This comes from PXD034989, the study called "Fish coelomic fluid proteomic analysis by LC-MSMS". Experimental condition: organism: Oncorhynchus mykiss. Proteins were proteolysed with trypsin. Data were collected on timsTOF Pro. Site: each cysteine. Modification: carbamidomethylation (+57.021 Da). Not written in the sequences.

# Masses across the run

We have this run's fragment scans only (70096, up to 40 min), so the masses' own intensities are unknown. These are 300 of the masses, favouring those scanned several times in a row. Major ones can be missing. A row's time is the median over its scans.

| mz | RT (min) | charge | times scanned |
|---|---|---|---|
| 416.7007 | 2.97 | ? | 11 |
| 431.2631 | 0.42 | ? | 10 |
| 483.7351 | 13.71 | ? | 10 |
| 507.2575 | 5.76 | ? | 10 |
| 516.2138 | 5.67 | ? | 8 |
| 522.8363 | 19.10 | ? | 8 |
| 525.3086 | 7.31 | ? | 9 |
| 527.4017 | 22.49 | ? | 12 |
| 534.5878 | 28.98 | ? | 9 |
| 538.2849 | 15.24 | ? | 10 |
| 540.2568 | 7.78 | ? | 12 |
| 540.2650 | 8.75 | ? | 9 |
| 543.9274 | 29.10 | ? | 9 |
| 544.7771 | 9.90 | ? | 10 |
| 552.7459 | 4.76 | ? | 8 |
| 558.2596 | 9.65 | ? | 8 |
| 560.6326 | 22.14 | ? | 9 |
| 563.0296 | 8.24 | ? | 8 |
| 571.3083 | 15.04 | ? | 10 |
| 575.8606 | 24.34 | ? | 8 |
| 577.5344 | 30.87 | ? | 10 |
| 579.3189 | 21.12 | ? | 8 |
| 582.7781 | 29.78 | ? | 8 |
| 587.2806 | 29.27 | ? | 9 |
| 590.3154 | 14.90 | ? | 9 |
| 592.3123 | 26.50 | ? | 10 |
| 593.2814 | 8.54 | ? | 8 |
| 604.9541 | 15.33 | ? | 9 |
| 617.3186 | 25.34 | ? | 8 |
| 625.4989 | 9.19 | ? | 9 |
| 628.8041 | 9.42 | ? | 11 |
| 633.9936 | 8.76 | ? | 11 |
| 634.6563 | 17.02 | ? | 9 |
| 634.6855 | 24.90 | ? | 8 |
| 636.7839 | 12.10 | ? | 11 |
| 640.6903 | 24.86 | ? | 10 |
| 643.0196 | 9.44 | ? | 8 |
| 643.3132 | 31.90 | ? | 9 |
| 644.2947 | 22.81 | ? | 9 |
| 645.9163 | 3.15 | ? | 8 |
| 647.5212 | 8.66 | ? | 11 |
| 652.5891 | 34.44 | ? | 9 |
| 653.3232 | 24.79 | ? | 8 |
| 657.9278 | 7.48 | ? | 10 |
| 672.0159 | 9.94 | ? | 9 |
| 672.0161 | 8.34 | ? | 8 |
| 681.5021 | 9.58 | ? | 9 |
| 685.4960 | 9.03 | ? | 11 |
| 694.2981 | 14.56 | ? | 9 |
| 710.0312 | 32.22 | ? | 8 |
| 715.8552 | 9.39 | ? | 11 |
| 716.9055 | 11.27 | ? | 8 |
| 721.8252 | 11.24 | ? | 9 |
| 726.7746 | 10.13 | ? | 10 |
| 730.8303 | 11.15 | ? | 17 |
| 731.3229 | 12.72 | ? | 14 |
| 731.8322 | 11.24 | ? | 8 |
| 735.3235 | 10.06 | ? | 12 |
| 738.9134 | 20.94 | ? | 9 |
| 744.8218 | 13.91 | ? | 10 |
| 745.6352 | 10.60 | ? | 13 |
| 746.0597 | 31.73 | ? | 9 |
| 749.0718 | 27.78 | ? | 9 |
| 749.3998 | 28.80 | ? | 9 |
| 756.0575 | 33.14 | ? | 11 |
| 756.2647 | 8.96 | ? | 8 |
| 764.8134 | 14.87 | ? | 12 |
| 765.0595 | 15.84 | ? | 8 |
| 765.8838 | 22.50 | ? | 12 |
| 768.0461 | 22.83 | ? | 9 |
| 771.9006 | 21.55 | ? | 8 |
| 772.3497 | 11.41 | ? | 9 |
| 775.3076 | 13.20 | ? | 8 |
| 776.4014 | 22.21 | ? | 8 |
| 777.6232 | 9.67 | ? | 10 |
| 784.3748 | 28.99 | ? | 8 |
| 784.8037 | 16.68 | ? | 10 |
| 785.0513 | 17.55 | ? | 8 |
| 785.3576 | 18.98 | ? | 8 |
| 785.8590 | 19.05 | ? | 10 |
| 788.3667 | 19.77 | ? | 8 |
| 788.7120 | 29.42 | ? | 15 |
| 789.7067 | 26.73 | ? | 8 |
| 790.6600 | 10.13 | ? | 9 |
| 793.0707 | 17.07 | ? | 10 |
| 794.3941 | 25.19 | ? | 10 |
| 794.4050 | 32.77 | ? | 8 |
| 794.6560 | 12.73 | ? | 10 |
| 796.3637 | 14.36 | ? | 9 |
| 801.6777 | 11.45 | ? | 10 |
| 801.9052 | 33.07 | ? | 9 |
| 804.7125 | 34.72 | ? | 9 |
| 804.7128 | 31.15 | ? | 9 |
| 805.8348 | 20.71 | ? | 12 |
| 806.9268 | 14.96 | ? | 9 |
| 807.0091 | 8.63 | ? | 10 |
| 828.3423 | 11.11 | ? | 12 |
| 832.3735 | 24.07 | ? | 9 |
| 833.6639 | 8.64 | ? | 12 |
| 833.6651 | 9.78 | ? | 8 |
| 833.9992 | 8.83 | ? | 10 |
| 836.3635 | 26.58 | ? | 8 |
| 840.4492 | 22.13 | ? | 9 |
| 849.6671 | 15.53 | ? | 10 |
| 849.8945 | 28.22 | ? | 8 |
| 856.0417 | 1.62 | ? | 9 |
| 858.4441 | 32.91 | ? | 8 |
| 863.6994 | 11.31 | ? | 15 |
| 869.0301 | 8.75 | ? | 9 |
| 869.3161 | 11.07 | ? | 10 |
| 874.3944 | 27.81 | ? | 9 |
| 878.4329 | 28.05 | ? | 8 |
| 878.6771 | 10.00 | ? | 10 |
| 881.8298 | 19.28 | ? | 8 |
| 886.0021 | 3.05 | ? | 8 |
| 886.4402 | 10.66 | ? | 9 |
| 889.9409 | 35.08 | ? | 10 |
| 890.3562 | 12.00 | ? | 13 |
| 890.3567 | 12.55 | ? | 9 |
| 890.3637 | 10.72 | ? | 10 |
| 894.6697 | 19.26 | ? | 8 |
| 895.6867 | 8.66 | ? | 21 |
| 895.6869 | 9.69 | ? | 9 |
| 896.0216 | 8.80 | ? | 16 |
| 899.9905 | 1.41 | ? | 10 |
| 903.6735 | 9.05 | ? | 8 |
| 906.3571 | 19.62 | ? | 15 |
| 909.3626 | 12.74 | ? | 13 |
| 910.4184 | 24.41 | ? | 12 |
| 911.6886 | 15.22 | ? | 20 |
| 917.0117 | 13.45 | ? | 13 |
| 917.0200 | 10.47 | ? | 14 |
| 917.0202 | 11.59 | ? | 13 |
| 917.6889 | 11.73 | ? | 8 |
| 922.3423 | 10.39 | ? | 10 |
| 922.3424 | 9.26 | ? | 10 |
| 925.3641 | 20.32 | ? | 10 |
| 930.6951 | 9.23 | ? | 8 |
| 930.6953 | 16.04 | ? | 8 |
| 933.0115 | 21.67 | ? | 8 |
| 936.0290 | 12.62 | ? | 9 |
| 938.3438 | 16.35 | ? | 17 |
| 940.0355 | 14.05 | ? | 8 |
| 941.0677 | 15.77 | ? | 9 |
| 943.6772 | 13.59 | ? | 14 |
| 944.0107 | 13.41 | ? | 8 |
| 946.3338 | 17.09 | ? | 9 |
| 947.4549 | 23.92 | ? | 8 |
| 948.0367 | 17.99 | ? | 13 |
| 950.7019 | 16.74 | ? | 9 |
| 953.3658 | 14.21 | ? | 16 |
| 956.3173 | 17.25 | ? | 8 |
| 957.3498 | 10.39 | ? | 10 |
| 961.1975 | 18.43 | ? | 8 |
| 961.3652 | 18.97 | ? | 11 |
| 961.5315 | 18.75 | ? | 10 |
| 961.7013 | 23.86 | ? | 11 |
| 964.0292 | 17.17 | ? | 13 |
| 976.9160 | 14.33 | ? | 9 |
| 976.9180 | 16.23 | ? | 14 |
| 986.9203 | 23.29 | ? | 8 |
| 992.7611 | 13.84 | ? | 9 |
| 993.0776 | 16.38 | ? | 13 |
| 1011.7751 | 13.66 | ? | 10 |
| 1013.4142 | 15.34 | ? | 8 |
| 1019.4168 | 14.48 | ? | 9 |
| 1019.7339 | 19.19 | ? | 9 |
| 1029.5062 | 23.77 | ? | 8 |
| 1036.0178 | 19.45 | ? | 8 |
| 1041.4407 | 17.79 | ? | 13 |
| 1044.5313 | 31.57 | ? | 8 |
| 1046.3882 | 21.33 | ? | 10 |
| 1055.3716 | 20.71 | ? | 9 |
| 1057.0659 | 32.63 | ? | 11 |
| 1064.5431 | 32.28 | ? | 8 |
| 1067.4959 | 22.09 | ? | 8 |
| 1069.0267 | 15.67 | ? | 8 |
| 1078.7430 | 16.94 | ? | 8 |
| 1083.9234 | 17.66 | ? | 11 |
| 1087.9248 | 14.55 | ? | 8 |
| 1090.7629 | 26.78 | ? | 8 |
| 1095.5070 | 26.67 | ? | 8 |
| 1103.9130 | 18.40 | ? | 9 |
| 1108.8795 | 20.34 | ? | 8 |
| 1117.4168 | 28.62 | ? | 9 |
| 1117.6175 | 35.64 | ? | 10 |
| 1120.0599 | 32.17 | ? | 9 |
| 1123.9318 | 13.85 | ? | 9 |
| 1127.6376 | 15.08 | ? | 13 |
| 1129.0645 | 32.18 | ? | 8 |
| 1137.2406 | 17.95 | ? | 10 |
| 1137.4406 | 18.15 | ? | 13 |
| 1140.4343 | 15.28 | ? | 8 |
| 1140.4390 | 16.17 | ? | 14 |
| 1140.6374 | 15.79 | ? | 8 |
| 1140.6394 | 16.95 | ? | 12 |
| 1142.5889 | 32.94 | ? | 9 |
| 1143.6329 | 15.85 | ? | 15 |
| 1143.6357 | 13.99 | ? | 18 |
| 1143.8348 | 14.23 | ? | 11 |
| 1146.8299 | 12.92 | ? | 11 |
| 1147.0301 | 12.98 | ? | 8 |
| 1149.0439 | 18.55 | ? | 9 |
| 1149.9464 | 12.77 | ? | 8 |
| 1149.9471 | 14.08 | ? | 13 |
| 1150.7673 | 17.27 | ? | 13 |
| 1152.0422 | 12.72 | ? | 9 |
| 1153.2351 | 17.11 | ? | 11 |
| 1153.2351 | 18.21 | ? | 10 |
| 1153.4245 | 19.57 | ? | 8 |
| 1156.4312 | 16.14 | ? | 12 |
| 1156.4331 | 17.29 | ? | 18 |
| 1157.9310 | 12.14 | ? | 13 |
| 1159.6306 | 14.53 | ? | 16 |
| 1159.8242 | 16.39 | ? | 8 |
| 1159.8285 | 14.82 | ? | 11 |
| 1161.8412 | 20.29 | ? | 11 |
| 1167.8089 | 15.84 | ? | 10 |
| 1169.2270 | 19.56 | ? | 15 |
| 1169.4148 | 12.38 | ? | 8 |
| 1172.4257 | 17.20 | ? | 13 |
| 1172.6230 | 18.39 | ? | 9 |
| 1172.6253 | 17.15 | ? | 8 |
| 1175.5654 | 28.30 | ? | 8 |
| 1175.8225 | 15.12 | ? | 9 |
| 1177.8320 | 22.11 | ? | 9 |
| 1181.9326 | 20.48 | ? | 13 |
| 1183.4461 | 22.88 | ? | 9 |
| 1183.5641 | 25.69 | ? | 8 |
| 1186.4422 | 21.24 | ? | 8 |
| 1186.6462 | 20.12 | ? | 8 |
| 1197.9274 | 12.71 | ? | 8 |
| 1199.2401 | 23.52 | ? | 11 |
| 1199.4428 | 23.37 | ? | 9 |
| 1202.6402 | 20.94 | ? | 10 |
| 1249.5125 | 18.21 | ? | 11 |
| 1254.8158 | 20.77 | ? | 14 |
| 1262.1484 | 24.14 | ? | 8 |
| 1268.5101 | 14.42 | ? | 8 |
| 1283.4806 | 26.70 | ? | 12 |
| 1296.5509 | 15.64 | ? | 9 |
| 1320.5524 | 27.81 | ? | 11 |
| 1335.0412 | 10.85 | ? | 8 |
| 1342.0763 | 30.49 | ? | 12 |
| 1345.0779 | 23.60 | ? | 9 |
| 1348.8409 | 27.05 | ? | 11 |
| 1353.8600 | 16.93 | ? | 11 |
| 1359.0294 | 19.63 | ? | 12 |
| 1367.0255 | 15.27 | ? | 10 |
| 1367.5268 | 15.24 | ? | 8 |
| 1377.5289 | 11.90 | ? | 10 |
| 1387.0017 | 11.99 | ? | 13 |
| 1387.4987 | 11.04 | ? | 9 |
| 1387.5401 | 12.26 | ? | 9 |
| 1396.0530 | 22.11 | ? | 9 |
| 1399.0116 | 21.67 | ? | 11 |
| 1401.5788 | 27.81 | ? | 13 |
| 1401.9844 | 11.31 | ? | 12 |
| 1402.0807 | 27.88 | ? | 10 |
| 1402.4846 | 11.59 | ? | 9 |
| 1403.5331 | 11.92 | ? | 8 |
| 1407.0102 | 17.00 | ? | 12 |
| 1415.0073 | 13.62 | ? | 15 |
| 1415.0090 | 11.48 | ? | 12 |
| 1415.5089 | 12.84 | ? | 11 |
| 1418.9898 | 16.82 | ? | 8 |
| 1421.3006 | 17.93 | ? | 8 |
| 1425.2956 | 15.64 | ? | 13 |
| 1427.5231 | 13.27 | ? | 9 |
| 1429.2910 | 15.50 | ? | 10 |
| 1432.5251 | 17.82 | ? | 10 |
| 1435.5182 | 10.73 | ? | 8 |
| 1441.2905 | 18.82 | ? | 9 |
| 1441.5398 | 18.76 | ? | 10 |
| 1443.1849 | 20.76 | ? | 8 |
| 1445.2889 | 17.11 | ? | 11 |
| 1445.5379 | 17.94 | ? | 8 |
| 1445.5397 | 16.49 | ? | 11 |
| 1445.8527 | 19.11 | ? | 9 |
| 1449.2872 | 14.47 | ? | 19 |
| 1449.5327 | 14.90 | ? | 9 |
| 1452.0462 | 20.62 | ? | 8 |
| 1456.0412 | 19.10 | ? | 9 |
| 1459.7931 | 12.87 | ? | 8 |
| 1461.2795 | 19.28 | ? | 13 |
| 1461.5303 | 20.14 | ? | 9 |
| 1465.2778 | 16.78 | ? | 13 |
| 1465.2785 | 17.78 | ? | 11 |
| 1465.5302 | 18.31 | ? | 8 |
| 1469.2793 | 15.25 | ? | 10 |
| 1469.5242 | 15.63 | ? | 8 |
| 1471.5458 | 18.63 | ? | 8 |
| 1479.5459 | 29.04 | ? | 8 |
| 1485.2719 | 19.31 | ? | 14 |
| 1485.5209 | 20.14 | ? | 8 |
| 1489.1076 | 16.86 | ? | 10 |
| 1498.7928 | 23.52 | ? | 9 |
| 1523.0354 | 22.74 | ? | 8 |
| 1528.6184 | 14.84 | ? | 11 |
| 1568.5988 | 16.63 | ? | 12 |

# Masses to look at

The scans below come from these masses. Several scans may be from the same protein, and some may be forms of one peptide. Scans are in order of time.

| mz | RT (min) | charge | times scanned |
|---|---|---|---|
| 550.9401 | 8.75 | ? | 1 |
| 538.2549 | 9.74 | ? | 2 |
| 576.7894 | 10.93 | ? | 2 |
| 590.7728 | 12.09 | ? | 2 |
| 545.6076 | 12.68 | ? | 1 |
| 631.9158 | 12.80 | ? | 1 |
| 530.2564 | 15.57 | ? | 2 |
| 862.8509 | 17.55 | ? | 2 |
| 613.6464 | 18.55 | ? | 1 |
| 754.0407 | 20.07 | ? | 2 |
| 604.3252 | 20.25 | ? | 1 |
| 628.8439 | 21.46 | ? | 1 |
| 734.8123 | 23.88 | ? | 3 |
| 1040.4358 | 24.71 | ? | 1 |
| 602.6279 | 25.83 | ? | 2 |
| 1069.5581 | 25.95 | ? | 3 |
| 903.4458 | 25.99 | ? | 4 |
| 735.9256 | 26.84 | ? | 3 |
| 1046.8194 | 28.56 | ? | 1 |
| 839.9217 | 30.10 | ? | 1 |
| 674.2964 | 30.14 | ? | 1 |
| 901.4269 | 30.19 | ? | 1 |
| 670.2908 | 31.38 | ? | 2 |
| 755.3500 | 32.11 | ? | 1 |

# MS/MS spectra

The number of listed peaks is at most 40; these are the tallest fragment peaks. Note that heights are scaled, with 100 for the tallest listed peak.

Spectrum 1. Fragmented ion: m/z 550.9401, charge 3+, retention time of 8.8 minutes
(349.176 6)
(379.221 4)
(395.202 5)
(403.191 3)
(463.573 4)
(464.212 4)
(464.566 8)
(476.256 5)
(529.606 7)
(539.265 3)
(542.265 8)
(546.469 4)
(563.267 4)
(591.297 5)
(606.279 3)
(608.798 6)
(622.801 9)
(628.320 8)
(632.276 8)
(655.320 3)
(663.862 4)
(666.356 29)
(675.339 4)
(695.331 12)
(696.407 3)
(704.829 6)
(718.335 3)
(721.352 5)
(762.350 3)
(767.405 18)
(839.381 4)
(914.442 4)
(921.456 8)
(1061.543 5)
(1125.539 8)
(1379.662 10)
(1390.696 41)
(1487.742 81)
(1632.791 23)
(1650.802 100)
Ion assignments: [(529.606, "parent-CH4SO+++"), (563.267, "y10++"), (666.356, "y6"), (695.331, "b12-H2O++"), (767.405, "y7"), (914.442, "y8"), (921.456, "b8-CH4SO"), (1061.543, "y10-CH4SO"), (1125.539, "y10"), (1390.696, "y12"), (1487.742, "y13"), (1650.802, "parent")]
Top candidate: YPHKPNM(ox)TPSTHPK
Confidence: 90%
Protein: Plasminogen (LOC110529597, A0A8C7WIX3, Oncorhynchus mykiss)

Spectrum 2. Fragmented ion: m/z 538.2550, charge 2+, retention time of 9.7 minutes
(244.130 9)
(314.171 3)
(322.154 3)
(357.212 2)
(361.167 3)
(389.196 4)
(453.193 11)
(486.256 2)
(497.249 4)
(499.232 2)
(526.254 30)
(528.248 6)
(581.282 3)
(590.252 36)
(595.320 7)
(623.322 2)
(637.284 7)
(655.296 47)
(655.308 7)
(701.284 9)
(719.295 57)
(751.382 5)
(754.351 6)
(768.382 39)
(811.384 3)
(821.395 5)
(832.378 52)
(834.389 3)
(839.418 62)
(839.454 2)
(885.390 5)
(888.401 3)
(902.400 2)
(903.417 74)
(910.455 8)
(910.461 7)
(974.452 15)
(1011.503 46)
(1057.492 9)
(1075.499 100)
Ion assignments: [(244.130, "b3"), (314.171, "internal ALE"), (322.154, "y2"), (357.212, "b4"), (389.196, "y3-CH4SO"), (453.193, "y3"), (486.256, "b5"), (526.254, "y4-CH4SO"), (590.252, "y4"), (655.296, "y5-CH4SO"), (701.284, "y5-H2O"), (719.295, "y5"), (754.351, "b7"), (768.382, "y6-CH4SO"), (832.378, "y6"), (839.418, "y7-CH4SO"), (903.417, "y7"), (910.455, "y8-CH4SO"), (974.452, "y8"), (1075.499, "parent")]
Top candidate: TAALEHMM(ox)R
Confidence: 98%
Protein: Biotinidase (LOC110496519, A0A8C7ULC0, Oncorhynchus mykiss)

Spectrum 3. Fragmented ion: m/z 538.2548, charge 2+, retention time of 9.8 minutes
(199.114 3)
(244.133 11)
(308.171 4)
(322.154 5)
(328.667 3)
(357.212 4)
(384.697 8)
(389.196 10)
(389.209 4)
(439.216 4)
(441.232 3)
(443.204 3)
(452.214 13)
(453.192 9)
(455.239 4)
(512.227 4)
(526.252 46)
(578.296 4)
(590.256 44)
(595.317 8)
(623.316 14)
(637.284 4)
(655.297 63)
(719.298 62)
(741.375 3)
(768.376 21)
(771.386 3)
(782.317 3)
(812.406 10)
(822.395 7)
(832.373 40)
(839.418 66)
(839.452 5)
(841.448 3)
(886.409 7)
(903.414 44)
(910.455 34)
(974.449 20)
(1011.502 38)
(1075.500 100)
Same precursor as scan 2 and at about the same time. Recurring here: that scan's b4, y2, y3, y4, y5, y6, y7 and y8.
Ion assignments: [(244.133, "b3"), (322.154, "y2"), (357.212, "b4"), (389.196, "y3-CH4SO"), (443.204, "y7-H2O++"), (452.214, "y7++"), (453.192, "y3"), (526.252, "y4-CH4SO"), (590.256, "y4"), (595.317, "a6"), (623.316, "b6"), (655.297, "y5-CH4SO"), (719.298, "y5"), (768.376, "y6-CH4SO"), (832.373, "y6"), (839.418, "y7-CH4SO"), (903.414, "y7"), (910.455, "y8-CH4SO"), (974.449, "y8"), (1075.500, "parent")]
Top candidate: TAALEHMM(ox)R
Confidence: 95%
Other possibilities: TAALEHM(ox)MR 5%
The site of the modification is ambiguous.
Protein: Biotinidase (LOC110496519, A0A8C7ULC0, Oncorhynchus mykiss)

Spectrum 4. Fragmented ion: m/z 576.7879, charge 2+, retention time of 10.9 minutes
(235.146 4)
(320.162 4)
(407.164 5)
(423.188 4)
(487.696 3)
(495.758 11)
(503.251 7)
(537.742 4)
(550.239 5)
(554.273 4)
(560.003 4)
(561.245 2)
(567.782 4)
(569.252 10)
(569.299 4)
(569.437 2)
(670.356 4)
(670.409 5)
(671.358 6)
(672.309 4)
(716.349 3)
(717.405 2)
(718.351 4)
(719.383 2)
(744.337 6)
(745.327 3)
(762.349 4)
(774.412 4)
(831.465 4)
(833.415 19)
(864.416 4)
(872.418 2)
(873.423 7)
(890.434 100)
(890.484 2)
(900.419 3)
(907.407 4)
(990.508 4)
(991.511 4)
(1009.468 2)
Ion assignments: [(235.146, "a2"), (320.162, "b3"), (567.782, "parent-H2O++"), (569.299, "y5"), (670.356, "y6"), (833.415, "y7"), (872.418, "y8-H2O"), (873.423, "y8-NH3"), (890.434, "y8"), (907.407, "b8")]
Top candidate: YVGYTEHGVK
Confidence: 99%
Protein: MHC class II beta chain (oncmyk-DAB, E0WN19, Oncorhynchus mykiss)

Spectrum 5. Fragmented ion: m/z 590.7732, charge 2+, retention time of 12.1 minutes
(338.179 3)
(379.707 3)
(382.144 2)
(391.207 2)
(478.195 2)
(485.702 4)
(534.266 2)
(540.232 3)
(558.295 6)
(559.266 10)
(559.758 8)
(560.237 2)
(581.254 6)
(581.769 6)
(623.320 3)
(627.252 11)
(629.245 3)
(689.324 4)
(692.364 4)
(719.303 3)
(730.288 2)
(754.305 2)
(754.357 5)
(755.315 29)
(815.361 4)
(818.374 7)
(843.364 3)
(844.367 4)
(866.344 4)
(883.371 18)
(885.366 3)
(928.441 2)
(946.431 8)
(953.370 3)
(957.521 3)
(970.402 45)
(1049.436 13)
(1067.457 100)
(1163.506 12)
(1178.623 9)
Ion assignments: [(338.179, "y2"), (485.702, "y7++"), (581.769, "parent-H2O++"), (627.252, "y4"), (755.315, "y5"), (843.364, "b7"), (866.344, "y6-NH3"), (883.371, "y6"), (953.370, "y7-NH3"), (970.402, "y7"), (1049.436, "y8-H2O"), (1067.457, "y8")]
Top candidate: LPSQQCEYR
Confidence: 99%
Protein: ZP domain-containing protein (engl, A0A8C7VPP1, Oncorhynchus mykiss)

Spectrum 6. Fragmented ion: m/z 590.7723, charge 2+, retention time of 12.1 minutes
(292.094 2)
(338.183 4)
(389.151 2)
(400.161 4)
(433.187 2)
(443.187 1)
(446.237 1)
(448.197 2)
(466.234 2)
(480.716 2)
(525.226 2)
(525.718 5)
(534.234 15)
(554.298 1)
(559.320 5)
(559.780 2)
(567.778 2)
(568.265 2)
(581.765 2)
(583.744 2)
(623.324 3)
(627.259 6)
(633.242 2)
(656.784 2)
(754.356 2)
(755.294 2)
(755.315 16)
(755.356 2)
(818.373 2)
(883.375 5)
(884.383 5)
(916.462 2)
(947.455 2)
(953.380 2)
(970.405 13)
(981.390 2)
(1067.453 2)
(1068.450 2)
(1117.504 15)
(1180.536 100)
The same precursor as scan 5 and at about the same time. Recurring here: that scan's y2, y4, y5, y6, y7 and y8.
Ion assignments: [(338.183, "y2"), (433.187, "y6-H2O++"), (525.226, "y8-H2O++"), (525.718, "y8-NH3++"), (534.234, "y8++"), (554.298, "b5"), (581.765, "parent-H2O++"), (627.259, "y4"), (755.315, "y5"), (883.375, "y6"), (884.383, "y6 13C"), (953.380, "y7-NH3"), (970.405, "y7"), (1067.453, "y8"), (1068.450, "y8 13C")]
Top candidate: LPSQQCEYR
Confidence: 99%
Protein: ZP domain-containing protein (engl, A0A8C7VPP1, Oncorhynchus mykiss)

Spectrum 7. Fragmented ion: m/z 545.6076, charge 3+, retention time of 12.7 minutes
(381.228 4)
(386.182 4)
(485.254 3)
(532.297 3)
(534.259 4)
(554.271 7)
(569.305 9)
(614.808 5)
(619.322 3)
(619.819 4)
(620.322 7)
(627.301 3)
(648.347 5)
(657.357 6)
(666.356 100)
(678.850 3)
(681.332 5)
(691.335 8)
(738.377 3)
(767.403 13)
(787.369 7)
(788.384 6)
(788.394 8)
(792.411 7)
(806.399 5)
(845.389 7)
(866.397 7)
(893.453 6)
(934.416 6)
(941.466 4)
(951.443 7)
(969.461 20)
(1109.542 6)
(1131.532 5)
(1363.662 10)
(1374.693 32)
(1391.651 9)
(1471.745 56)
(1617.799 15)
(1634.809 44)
Against scan 1, the neutral mass is about 16.00 Da lighter. The peaks in common include that scan's y6 and y7. Shifted by that mass: that scan's y10 to 1109.542, y12 to 1374.693, y13 to 1471.745.
Ion assignments: [(381.228, "y3"), (569.305, "y5"), (619.322, "y11++"), (619.819, "y11++ 13C"), (648.347, "y6-H2O"), (666.356, "y6"), (678.850, "y12-H2O++"), (767.403, "y7"), (941.466, "a8"), (951.443, "b8-H2O"), (969.461, "b8"), (1109.542, "y10"), (1363.662, "a12"), (1374.693, "y12"), (1391.651, "b12"), (1471.745, "y13"), (1634.809, "parent")]
Top candidate: YPHKPNMTPSTHPK
Confidence: 99%
Protein: Plasminogen (LOC110529597, A0A8C7WIX3, Oncorhynchus mykiss)

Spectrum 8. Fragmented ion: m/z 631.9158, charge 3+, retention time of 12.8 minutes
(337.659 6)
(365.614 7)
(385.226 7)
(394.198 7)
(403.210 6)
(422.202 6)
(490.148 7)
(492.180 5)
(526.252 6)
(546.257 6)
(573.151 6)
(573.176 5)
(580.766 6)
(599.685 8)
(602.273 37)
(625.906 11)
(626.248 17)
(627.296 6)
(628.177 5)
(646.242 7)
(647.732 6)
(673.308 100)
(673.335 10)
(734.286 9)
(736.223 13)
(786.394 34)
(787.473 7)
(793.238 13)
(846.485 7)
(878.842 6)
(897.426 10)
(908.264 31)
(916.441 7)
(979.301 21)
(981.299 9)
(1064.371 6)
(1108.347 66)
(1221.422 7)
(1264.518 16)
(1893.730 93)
Ion assignments: [(490.148, "b8++"), (573.151, "b4"), (602.273, "y5"), (625.906, "parent-H2O+++"), (626.248, "parent-NH3+++"), (673.308, "y6"), (736.223, "b5"), (786.394, "y7"), (793.238, "b6"), (878.842, "y15++"), (897.426, "y8-H2O"), (908.264, "b7"), (979.301, "b8"), (1108.347, "b9"), (1221.422, "b10"), (1893.730, "parent")]
Top candidate: HDCCYGDAEIAGCHTK
Confidence: 99%
Protein: Phospholipase A2 (LOC110486311, A0A8C7QDM1, Oncorhynchus mykiss)

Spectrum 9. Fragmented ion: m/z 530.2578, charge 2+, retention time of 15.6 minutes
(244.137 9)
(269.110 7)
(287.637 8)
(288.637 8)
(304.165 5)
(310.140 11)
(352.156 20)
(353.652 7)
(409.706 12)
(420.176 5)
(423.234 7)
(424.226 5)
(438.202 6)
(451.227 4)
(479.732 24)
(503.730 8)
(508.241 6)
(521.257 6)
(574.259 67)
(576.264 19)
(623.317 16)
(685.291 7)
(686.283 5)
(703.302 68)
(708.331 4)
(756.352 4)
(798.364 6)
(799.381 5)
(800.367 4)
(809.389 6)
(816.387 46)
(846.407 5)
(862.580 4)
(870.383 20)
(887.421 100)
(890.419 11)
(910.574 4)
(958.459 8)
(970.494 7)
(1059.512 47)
Compared with scan 3, the neutral mass is about 15.99 Da lighter. Shared peaks include that scan's b6. Shifted by that mass: that scan's y4 to 574.259, y5 to 703.302, y6 to 816.387, y7 to 887.421, y8 to 958.459.
Ion assignments: [(287.637, "y4++"), (352.156, "y5++"), (420.176, "y3-NH3"), (451.227, "internal ALEH"), (479.732, "y8++"), (521.257, "parent-H2O++"), (574.259, "y4"), (623.317, "b6"), (685.291, "y5-H2O"), (686.283, "y5-NH3"), (703.302, "y5"), (798.364, "y6-H2O"), (816.387, "y6"), (887.421, "y7"), (958.459, "y8"), (1059.512, "parent")]
Top candidate: TAALEHMMR
Confidence: 99%
Protein: Biotinidase (LOC110496519, A0A8C7ULC0, Oncorhynchus mykiss)

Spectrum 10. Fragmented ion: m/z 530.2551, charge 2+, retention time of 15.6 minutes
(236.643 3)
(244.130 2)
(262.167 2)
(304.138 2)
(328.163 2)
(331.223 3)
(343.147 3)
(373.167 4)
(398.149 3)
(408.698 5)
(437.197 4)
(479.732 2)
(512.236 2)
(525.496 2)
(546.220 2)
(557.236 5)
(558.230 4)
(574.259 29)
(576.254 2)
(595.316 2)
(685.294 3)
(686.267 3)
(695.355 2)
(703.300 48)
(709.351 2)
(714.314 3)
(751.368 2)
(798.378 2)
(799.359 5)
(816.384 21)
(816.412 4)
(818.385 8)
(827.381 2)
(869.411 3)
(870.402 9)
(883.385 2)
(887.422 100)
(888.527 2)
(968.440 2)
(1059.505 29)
The same precursor as scan 9 and at about the same time. Recurring here: that scan's y4, y5, y6, y7 and y8++.
Ion assignments: [(244.130, "b3"), (343.147, "y5-H2O++"), (398.149, "internal EHM"), (408.698, "y6++"), (437.197, "y3"), (479.732, "y8++"), (557.236, "y4-NH3"), (574.259, "y4"), (685.294, "y5-H2O"), (686.267, "y5-NH3"), (703.300, "y5"), (798.378, "y6-H2O"), (799.359, "y6-NH3"), (816.384, "y6"), (869.411, "y7-H2O"), (870.402, "y7-NH3"), (887.422, "y7"), (1059.505, "parent")]
Top candidate: TAALEHMMR
Confidence: 99%
Protein: Biotinidase (LOC110496519, A0A8C7ULC0, Oncorhynchus mykiss)

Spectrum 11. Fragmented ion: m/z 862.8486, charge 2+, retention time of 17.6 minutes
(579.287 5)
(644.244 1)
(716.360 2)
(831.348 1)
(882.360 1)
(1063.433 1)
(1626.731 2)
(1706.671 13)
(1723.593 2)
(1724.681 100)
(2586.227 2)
Ion assignments: [(579.287, "y5"), (716.360, "y6"), (1724.681, "parent")]
Top candidate: EM(ox)SCPSDWHPYGSR
Confidence: 60%
Protein: C-type MBL-2 protein (mbl, Q4LAN6, Oncorhynchus mykiss), if the peptide is right

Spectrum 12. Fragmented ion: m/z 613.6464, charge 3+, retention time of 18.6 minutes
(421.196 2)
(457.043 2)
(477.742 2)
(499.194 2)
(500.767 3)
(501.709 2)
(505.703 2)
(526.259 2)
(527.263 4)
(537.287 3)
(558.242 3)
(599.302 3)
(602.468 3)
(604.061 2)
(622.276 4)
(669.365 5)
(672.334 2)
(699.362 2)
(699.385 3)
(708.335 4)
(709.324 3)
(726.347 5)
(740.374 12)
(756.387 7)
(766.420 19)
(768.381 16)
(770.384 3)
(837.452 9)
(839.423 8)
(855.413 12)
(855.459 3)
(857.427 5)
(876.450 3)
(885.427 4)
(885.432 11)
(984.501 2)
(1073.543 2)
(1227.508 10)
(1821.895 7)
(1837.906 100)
Ion assignments: [(477.742, "y9++"), (527.263, "b11-H2O++"), (558.242, "y5"), (622.276, "internal PLHCGG"), (699.362, "b7"), (740.374, "y14++"), (756.387, "b8"), (768.381, "y7"), (855.413, "y8"), (876.450, "y17++"), (885.432, "b9"), (984.501, "b10")]
Top candidate: SSGKPELGEVSPLHCGGK
Confidence: 90%
Protein: RRM domain-containing protein (LOC110531544, A0A8K9V7D6, Oncorhynchus mykiss)

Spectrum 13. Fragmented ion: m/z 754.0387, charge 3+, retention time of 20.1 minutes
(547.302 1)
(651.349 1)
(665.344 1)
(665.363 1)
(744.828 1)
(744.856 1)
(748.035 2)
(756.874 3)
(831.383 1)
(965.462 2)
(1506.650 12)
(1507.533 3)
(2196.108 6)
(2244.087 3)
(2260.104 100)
Ion assignments: [(748.035, "parent-H2O+++"), (831.383, "y8"), (965.462, "b18++"), (2260.104, "parent")]
Top candidate: RPSAYM(ox)VVLGTHTEGANEPSK
Confidence: 60%
Protein: Plasminogen (LOC110529597, A0A8C7WIX3, Oncorhynchus mykiss), if the peptide is right

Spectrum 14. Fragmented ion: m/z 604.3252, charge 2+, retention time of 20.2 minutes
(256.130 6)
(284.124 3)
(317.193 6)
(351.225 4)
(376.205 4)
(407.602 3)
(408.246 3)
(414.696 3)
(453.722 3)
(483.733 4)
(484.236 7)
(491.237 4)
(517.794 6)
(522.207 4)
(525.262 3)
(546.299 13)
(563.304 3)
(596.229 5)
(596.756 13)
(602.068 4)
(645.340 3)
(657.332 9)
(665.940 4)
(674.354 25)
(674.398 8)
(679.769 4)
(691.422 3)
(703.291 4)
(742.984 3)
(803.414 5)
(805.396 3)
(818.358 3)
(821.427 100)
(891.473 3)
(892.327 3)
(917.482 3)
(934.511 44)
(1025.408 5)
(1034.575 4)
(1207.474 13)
Ion assignments: [(256.130, "b3-H2O"), (317.193, "y3"), (546.299, "y5"), (657.332, "y6-NH3"), (674.354, "y6"), (803.414, "y7-H2O"), (821.427, "y7"), (917.482, "y8-NH3"), (934.511, "y8")]
Top candidate: SSVIFQQTAAR
Confidence: 99%
Protein: SEA domain-containing protein (LOC110538128, A0A8C7STR8, Oncorhynchus mykiss)

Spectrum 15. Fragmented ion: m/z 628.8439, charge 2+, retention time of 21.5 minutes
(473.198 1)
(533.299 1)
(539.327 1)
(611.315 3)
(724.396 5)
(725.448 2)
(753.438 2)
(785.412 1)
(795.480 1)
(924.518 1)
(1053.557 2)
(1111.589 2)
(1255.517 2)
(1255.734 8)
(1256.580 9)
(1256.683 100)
Ion assignments: [(533.299, "y5"), (611.315, "b5"), (724.396, "b6"), (924.518, "b8"), (1053.557, "b9"), (1256.683, "parent")]
Top candidate: IRPEDIVTEGK
Confidence: 90%
Protein: Calpastatin (A0A8C7PQ99, Oncorhynchus mykiss)

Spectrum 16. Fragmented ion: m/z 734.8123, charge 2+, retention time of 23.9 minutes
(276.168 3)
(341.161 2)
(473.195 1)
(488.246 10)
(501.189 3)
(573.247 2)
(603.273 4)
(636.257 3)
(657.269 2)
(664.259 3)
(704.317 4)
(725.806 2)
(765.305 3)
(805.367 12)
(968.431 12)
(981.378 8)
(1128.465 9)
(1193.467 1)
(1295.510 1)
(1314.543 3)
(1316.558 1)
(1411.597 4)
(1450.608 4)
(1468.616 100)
Ion assignments: [(276.168, "y2"), (341.161, "b3"), (473.195, "a4"), (488.246, "y4"), (501.189, "b4"), (603.273, "y5"), (636.257, "a5"), (664.259, "b5"), (704.317, "y6"), (725.806, "parent-H2O++"), (765.305, "b6"), (805.367, "y7"), (968.431, "y8"), (981.378, "b8"), (1128.465, "y9"), (1193.467, "b10"), (1314.543, "y10"), (1411.597, "y11"), (1468.616, "parent")]
Top candidate: GPWCYTTDPDTR
Confidence: 99%
Protein: Plasminogen (LOC110529597, A0A8C7WIX3, Oncorhynchus mykiss)

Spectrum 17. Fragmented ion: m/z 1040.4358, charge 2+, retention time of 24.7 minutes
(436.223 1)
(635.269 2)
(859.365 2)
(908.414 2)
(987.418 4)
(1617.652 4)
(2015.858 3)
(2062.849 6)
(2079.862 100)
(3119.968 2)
Ion assignments: [(436.223, "y4"), (635.269, "b6"), (908.414, "y8"), (1617.652, "y15"), (2079.862, "parent")]
Top candidate: FSEVGDGDM(ox)AFNTQEAM(ox)AK
Confidence: 60%
Protein: Prostaglandin E synthase 3 (TEBP, C1BF32, Oncorhynchus mykiss), if the peptide is right

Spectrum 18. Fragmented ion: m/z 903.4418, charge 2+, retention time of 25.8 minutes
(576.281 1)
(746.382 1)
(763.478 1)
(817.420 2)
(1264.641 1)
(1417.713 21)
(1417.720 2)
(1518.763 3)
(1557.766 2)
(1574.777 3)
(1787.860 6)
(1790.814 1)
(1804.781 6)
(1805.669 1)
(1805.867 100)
Ion assignments: [(576.281, "y4"), (746.382, "y6"), (817.420, "y7"), (1417.713, "y13"), (1518.763, "y14"), (1557.766, "y15-H2O"), (1805.867, "parent")]
Top candidate: TEGTPGPSYVAAVYEHK
Confidence: 90%
Protein: Biotinidase (LOC110496519, A0A8C7ULC0, Oncorhynchus mykiss)

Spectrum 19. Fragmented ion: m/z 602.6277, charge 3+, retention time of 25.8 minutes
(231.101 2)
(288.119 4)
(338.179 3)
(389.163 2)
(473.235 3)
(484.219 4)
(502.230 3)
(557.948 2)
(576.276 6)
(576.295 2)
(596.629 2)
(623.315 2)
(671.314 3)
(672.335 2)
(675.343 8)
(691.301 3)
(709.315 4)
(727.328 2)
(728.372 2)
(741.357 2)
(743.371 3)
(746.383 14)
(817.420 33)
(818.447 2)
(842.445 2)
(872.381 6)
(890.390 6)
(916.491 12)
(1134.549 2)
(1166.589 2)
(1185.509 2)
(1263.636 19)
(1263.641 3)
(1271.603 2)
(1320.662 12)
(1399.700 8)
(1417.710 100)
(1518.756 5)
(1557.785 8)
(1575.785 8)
Same neutral mass as scan 18, in a different charge state and at about the same time. The peaks in common include scan 18's y4, y6, y7, y13 and y14.
Ion assignments: [(231.101, "b2"), (288.119, "b3"), (338.179, "y5++"), (389.163, "b4"), (502.230, "internal PGPSY"), (576.276, "y4"), (596.629, "parent-H2O+++"), (623.315, "y11-H2O++"), (675.343, "y5"), (709.315, "b8-H2O"), (727.328, "b8"), (728.372, "y6-H2O"), (746.383, "y6"), (817.420, "y7"), (872.381, "b9-H2O"), (890.390, "b9"), (916.491, "y8"), (1166.589, "y10"), (1263.636, "y11"), (1320.662, "y12"), (1399.700, "y13-H2O"), (1417.710, "y13"), (1518.756, "y14"), (1557.785, "y15-H2O"), (1575.785, "y15")]
Top candidate: TEGTPGPSYVAAVYEHK
Confidence: 99%
Protein: Biotinidase (LOC110496519, A0A8C7ULC0, Oncorhynchus mykiss)

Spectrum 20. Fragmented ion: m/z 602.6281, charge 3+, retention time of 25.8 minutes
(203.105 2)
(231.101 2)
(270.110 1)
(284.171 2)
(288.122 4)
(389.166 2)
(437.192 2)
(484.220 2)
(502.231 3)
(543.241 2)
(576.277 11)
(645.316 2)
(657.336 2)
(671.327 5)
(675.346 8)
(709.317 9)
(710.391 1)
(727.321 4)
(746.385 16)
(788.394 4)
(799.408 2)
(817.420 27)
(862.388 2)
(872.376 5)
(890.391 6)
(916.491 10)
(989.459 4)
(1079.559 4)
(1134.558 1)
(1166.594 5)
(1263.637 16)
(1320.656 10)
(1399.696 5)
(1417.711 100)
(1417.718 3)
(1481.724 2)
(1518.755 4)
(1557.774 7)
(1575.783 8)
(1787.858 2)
Same precursor as scan 19 and at about the same time. The peaks in common include that scan's y7, y8, y10, y11, y12, y13, y14 and y15.
Ion assignments: [(203.105, "a2"), (231.101, "b2"), (270.110, "b3-H2O"), (284.171, "y2"), (288.122, "b3"), (389.166, "b4"), (502.231, "internal PGPSY"), (543.241, "b6"), (576.277, "y4"), (657.336, "y5-H2O"), (675.346, "y5"), (709.317, "b8-H2O"), (727.321, "b8"), (746.385, "y6"), (788.394, "y15++"), (799.408, "y7-H2O"), (817.420, "y7"), (862.388, "a9"), (872.376, "b9-H2O"), (890.391, "b9"), (916.491, "y8"), (989.459, "b10"), (1079.559, "y9"), (1166.594, "y10"), (1263.637, "y11"), (1320.656, "y12"), (1399.696, "y13-H2O"), (1417.711, "y13"), (1518.755, "y14"), (1557.774, "y15-H2O"), (1575.783, "y15")]
Top candidate: TEGTPGPSYVAAVYEHK
Confidence: 99%
Protein: Biotinidase (LOC110496519, A0A8C7ULC0, Oncorhynchus mykiss)

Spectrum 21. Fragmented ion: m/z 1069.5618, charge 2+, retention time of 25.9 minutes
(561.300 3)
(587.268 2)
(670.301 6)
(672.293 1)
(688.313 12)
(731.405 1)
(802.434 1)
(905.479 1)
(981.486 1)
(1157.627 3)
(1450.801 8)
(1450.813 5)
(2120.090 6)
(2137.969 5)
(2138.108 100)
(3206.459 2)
Ion assignments: [(561.300, "y5"), (587.268, "b5"), (670.301, "b6-H2O"), (688.313, "b6"), (731.405, "y7"), (802.434, "y8"), (981.486, "b9"), (1157.627, "y12"), (1450.801, "y15"), (2138.108, "parent")]
Top candidate: TEVEQTPPVGAQVAAVQQGTK
Confidence: 90%
Protein: C-type MBL-2 protein (mbl, Q4LAN6, Oncorhynchus mykiss)

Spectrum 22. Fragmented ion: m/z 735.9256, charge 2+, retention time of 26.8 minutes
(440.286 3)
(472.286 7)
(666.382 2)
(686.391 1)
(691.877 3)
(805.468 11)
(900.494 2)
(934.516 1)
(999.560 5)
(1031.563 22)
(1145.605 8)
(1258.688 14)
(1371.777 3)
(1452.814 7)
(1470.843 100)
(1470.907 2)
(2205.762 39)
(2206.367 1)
Ion assignments: [(440.286, "b4"), (472.286, "y4"), (666.382, "b6"), (686.391, "y12++"), (805.468, "y7"), (900.494, "b8"), (934.516, "y8"), (999.560, "b9"), (1031.563, "y9"), (1145.605, "y10"), (1258.688, "y11"), (1371.777, "y12"), (1470.843, "parent")]
Top candidate: VILNPEPHVPLSR
Confidence: 99%
Protein: Biotinidase (LOC110496519, A0A8C7ULC0, Oncorhynchus mykiss)

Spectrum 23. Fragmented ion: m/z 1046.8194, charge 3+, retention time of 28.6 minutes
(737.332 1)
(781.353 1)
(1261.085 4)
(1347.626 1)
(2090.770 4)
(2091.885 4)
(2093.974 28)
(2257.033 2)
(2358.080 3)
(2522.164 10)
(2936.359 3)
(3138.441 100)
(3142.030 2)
Ion assignments: [(781.353, "b8"), (1261.085, "y22++"), (2257.033, "y20"), (2358.080, "y21"), (2936.359, "y27"), (3138.441, "parent")]
Top candidate: AMTGSGIYTPSTSIYHHAFHHPGEPEEGK
Confidence: 60%
Protein: Biotinidase (LOC110496519, A0A8C7ULC0, Oncorhynchus mykiss), if the peptide is right

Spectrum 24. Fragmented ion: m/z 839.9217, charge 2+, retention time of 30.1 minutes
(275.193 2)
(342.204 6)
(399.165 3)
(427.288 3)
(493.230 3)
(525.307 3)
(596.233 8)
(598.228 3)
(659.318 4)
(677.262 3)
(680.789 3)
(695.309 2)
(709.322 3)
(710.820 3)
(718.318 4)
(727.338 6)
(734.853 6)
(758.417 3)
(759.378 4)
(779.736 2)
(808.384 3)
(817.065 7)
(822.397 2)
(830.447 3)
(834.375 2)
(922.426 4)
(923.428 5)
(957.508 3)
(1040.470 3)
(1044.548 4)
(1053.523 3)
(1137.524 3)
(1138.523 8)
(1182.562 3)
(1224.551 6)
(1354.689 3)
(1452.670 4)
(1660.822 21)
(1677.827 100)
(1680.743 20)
Ion assignments: [(342.204, "b3"), (596.233, "y5"), (695.309, "y6"), (718.318, "y13-NH3++"), (808.384, "y7"), (922.426, "y8"), (923.428, "y8 13C"), (1137.524, "y10"), (1224.551, "y11"), (1452.670, "y13")]
Top candidate: LIDISSQNLVDCSSK
Confidence: 90%
Protein: Cathepsin S (LOC100136261, A0A8C7PPX5, Oncorhynchus mykiss)

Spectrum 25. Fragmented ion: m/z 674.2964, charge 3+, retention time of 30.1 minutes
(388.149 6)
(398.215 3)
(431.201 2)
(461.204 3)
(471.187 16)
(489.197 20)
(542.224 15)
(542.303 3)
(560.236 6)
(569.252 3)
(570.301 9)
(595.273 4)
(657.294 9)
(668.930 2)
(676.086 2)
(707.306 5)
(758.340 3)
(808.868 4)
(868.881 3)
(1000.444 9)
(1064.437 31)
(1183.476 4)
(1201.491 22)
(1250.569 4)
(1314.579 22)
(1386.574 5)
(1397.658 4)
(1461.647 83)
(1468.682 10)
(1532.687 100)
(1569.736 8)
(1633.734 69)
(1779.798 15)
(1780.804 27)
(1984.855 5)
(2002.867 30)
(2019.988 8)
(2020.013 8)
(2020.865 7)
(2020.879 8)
Ion assignments: [(388.149, "b3"), (461.204, "a4"), (471.187, "b4-H2O"), (489.197, "b4"), (542.224, "b5-H2O"), (560.236, "b5"), (707.306, "b6"), (758.340, "y12-NH3++"), (1000.444, "y8-CH4SO"), (1064.437, "y8"), (1183.476, "y9-H2O"), (1201.491, "y9"), (1314.579, "y10"), (1397.658, "y11-CH4SO"), (1461.647, "y11"), (1468.682, "y12-CH4SO"), (1532.687, "y12"), (1569.736, "y13-CH4SO"), (1633.734, "y13"), (1780.804, "y14"), (2020.879, "parent")]
Top candidate: (pyro)-QEFTAFLHPEEYDHM(ox)K
Confidence: 99%
Protein: Calumenin-B-like (LOC123728138, A0ABM3D7A4, Salmo salar)

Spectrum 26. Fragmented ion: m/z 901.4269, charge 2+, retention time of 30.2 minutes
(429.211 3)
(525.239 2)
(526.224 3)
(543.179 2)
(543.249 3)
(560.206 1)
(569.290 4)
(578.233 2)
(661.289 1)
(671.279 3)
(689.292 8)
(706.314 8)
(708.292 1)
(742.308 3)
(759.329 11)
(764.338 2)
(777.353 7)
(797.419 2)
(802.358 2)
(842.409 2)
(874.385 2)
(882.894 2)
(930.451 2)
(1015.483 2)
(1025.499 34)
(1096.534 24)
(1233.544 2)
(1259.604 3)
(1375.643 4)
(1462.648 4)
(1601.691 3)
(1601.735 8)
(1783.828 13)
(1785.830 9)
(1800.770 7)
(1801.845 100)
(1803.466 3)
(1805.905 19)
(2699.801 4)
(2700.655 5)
Ion assignments: [(429.211, "b5"), (525.239, "b6-H2O"), (526.224, "b6-NH3"), (543.249, "b6"), (569.290, "y5"), (689.292, "b7-NH3"), (706.314, "b7"), (759.329, "b8-H2O"), (764.338, "y14-NH3++"), (777.353, "b8"), (797.419, "y7"), (1025.499, "y9"), (1096.534, "y10"), (1233.544, "b12"), (1259.604, "y11"), (1601.735, "y15"), (1801.845, "parent")]
Top candidate: SIGGNNYAPMDITGTYK
Confidence: 90%
Protein: Coagulation factor XIII, A1 polypeptide a, tandem duplicate 1 (A0A8C7Q0S1, Oncorhynchus mykiss)

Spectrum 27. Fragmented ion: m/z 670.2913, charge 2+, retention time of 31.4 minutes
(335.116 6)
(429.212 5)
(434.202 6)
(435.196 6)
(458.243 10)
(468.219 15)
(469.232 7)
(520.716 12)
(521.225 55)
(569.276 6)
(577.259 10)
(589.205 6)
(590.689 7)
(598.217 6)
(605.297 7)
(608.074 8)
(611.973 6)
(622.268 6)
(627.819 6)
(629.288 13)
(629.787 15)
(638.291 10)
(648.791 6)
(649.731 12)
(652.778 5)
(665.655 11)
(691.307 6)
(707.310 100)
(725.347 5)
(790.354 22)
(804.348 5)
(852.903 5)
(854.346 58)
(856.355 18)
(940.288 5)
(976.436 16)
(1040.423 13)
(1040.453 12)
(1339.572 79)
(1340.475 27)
Ion assignments: [(434.202, "y4"), (468.219, "b4-H2O"), (520.716, "y8++"), (521.225, "y5"), (577.259, "y9++"), (638.291, "parent-CH4SO++"), (707.310, "y6"), (854.346, "y7"), (1040.423, "y8"), (1339.572, "parent")]
Top candidate: EGLWM(ox)WSDGSR
Confidence: 99%
Protein: C-type MBL-2 protein (mbl, Q4LAN6, Oncorhynchus mykiss)

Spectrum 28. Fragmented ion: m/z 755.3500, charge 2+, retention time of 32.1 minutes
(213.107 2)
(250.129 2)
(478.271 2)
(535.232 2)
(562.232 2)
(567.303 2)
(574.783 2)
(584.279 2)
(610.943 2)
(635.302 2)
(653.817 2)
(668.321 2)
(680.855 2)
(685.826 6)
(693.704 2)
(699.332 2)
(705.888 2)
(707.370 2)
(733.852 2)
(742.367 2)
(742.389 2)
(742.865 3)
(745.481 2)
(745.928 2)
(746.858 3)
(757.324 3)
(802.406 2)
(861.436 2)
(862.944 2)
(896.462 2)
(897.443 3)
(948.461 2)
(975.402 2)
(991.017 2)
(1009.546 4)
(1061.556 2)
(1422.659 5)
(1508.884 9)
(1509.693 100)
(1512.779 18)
Ion assignments: [(562.232, "b5"), (668.321, "y10++"), (948.461, "y7"), (1061.556, "y8"), (1422.659, "y11"), (1509.693, "parent")]
Top candidate: SSCNLFHDLFNR
Confidence: 90%
Protein: Multiple inositol polyphosphate phosphatase 1 (GSONMT00065176001, A0A060W824, Oncorhynchus mykiss)

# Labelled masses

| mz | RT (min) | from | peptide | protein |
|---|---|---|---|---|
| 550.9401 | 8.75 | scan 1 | YPHKPNM(ox)TPSTHPK | Plasminogen (A0A8C7WIX3) |
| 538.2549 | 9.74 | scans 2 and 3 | TAALEHMM(ox)R | Biotinidase (A0A8C7ULC0) |
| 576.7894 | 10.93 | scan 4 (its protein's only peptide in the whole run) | YVGYTEHGVK | oncmyk-DAB (rests on one peptide) |
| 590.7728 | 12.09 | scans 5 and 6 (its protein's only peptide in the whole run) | LPSQQCEYR | engl (rests on one peptide) |
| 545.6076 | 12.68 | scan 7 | YPHKPNMTPSTHPK | Plasminogen (A0A8C7WIX3) |
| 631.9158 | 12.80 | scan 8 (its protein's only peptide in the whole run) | HDCCYGDAEIAGCHTK | Phospholipase A2 (A0A8C7QDM1) (rests on one peptide) |
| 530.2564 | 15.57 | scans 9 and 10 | TAALEHMMR | Biotinidase (A0A8C7ULC0) |
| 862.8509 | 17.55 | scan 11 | EM(ox)SCPSDWHPYGSR (uncertain) | mbl, if the peptide is right |
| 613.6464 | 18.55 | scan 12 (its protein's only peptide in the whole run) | SSGKPELGEVSPLHCGGK | RRM domain-containing protein (A0A8K9V7D6) (rests on one peptide) |
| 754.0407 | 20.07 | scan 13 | RPSAYM(ox)VVLGTHTEGANEPSK (uncertain) | Plasminogen (A0A8C7WIX3), if the peptide is right |
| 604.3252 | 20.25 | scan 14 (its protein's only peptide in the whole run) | SSVIFQQTAAR | SEA domain-containing protein (A0A8C7STR8) (rests on one peptide) |
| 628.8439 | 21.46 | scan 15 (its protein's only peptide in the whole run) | IRPEDIVTEGK | Calpastatin (A0A8C7PQ99) (rests on one peptide) |
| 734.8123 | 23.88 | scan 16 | GPWCYTTDPDTR | Plasminogen (A0A8C7WIX3) |
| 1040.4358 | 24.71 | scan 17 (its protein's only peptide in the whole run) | FSEVGDGDM(ox)AFNTQEAM(ox)AK (uncertain) | TEBP, if the peptide is right (rests on one peptide) |
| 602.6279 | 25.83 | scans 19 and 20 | TEGTPGPSYVAAVYEHK | Biotinidase (A0A8C7ULC0) |
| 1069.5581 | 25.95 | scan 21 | TEVEQTPPVGAQVAAVQQGTK | mbl |
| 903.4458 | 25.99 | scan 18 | TEGTPGPSYVAAVYEHK | Biotinidase (A0A8C7ULC0) |
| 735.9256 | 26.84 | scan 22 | VILNPEPHVPLSR | Biotinidase (A0A8C7ULC0) |
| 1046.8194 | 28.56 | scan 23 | AMTGSGIYTPSTSIYHHAFHHPGEPEEGK (uncertain) | Biotinidase (A0A8C7ULC0), if the peptide is right |
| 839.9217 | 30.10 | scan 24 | LIDISSQNLVDCSSK | Cathepsin S (A0A8C7PPX5) |
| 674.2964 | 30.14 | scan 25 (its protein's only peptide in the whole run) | (pyro)-QEFTAFLHPEEYDHM(ox)K | Calumenin-B-like (A0ABM3D7A4) (rests on one peptide) |
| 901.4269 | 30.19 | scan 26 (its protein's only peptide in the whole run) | SIGGNNYAPMDITGTYK | Coagulation factor XIII, A1 polypeptide a, tandem duplicate 1 (A0A8C7Q0S1) (rests on one peptide) |
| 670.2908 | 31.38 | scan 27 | EGLWM(ox)WSDGSR | mbl |
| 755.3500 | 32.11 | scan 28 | SSCNLFHDLFNR | Multiple inositol polyphosphate phosphatase 1 (A0A060W824) |

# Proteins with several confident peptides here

- Scans 1, 7 and 16: 2 peptides of Plasminogen (LOC110529597, A0A8C7WIX3, Oncorhynchus mykiss). These scans cover residues 131-144 and 161-172 of its 867 residues. Scan 13 may belong here too.
- Scans 2, 3, 9, 10, 18, 19, 20 and 22: 3 peptides of Biotinidase (LOC110496519, A0A8C7ULC0, Oncorhynchus mykiss). These scans cover residues 28-66 of its 537 residues. Scan 23 may belong here too.
- Scans 21 and 27: 2 peptides of C-type MBL-2 protein (mbl, Q4LAN6, Oncorhynchus mykiss). These scans cover residues 33-53 and 128-138 of its 186 residues. Scan 11 may belong here too.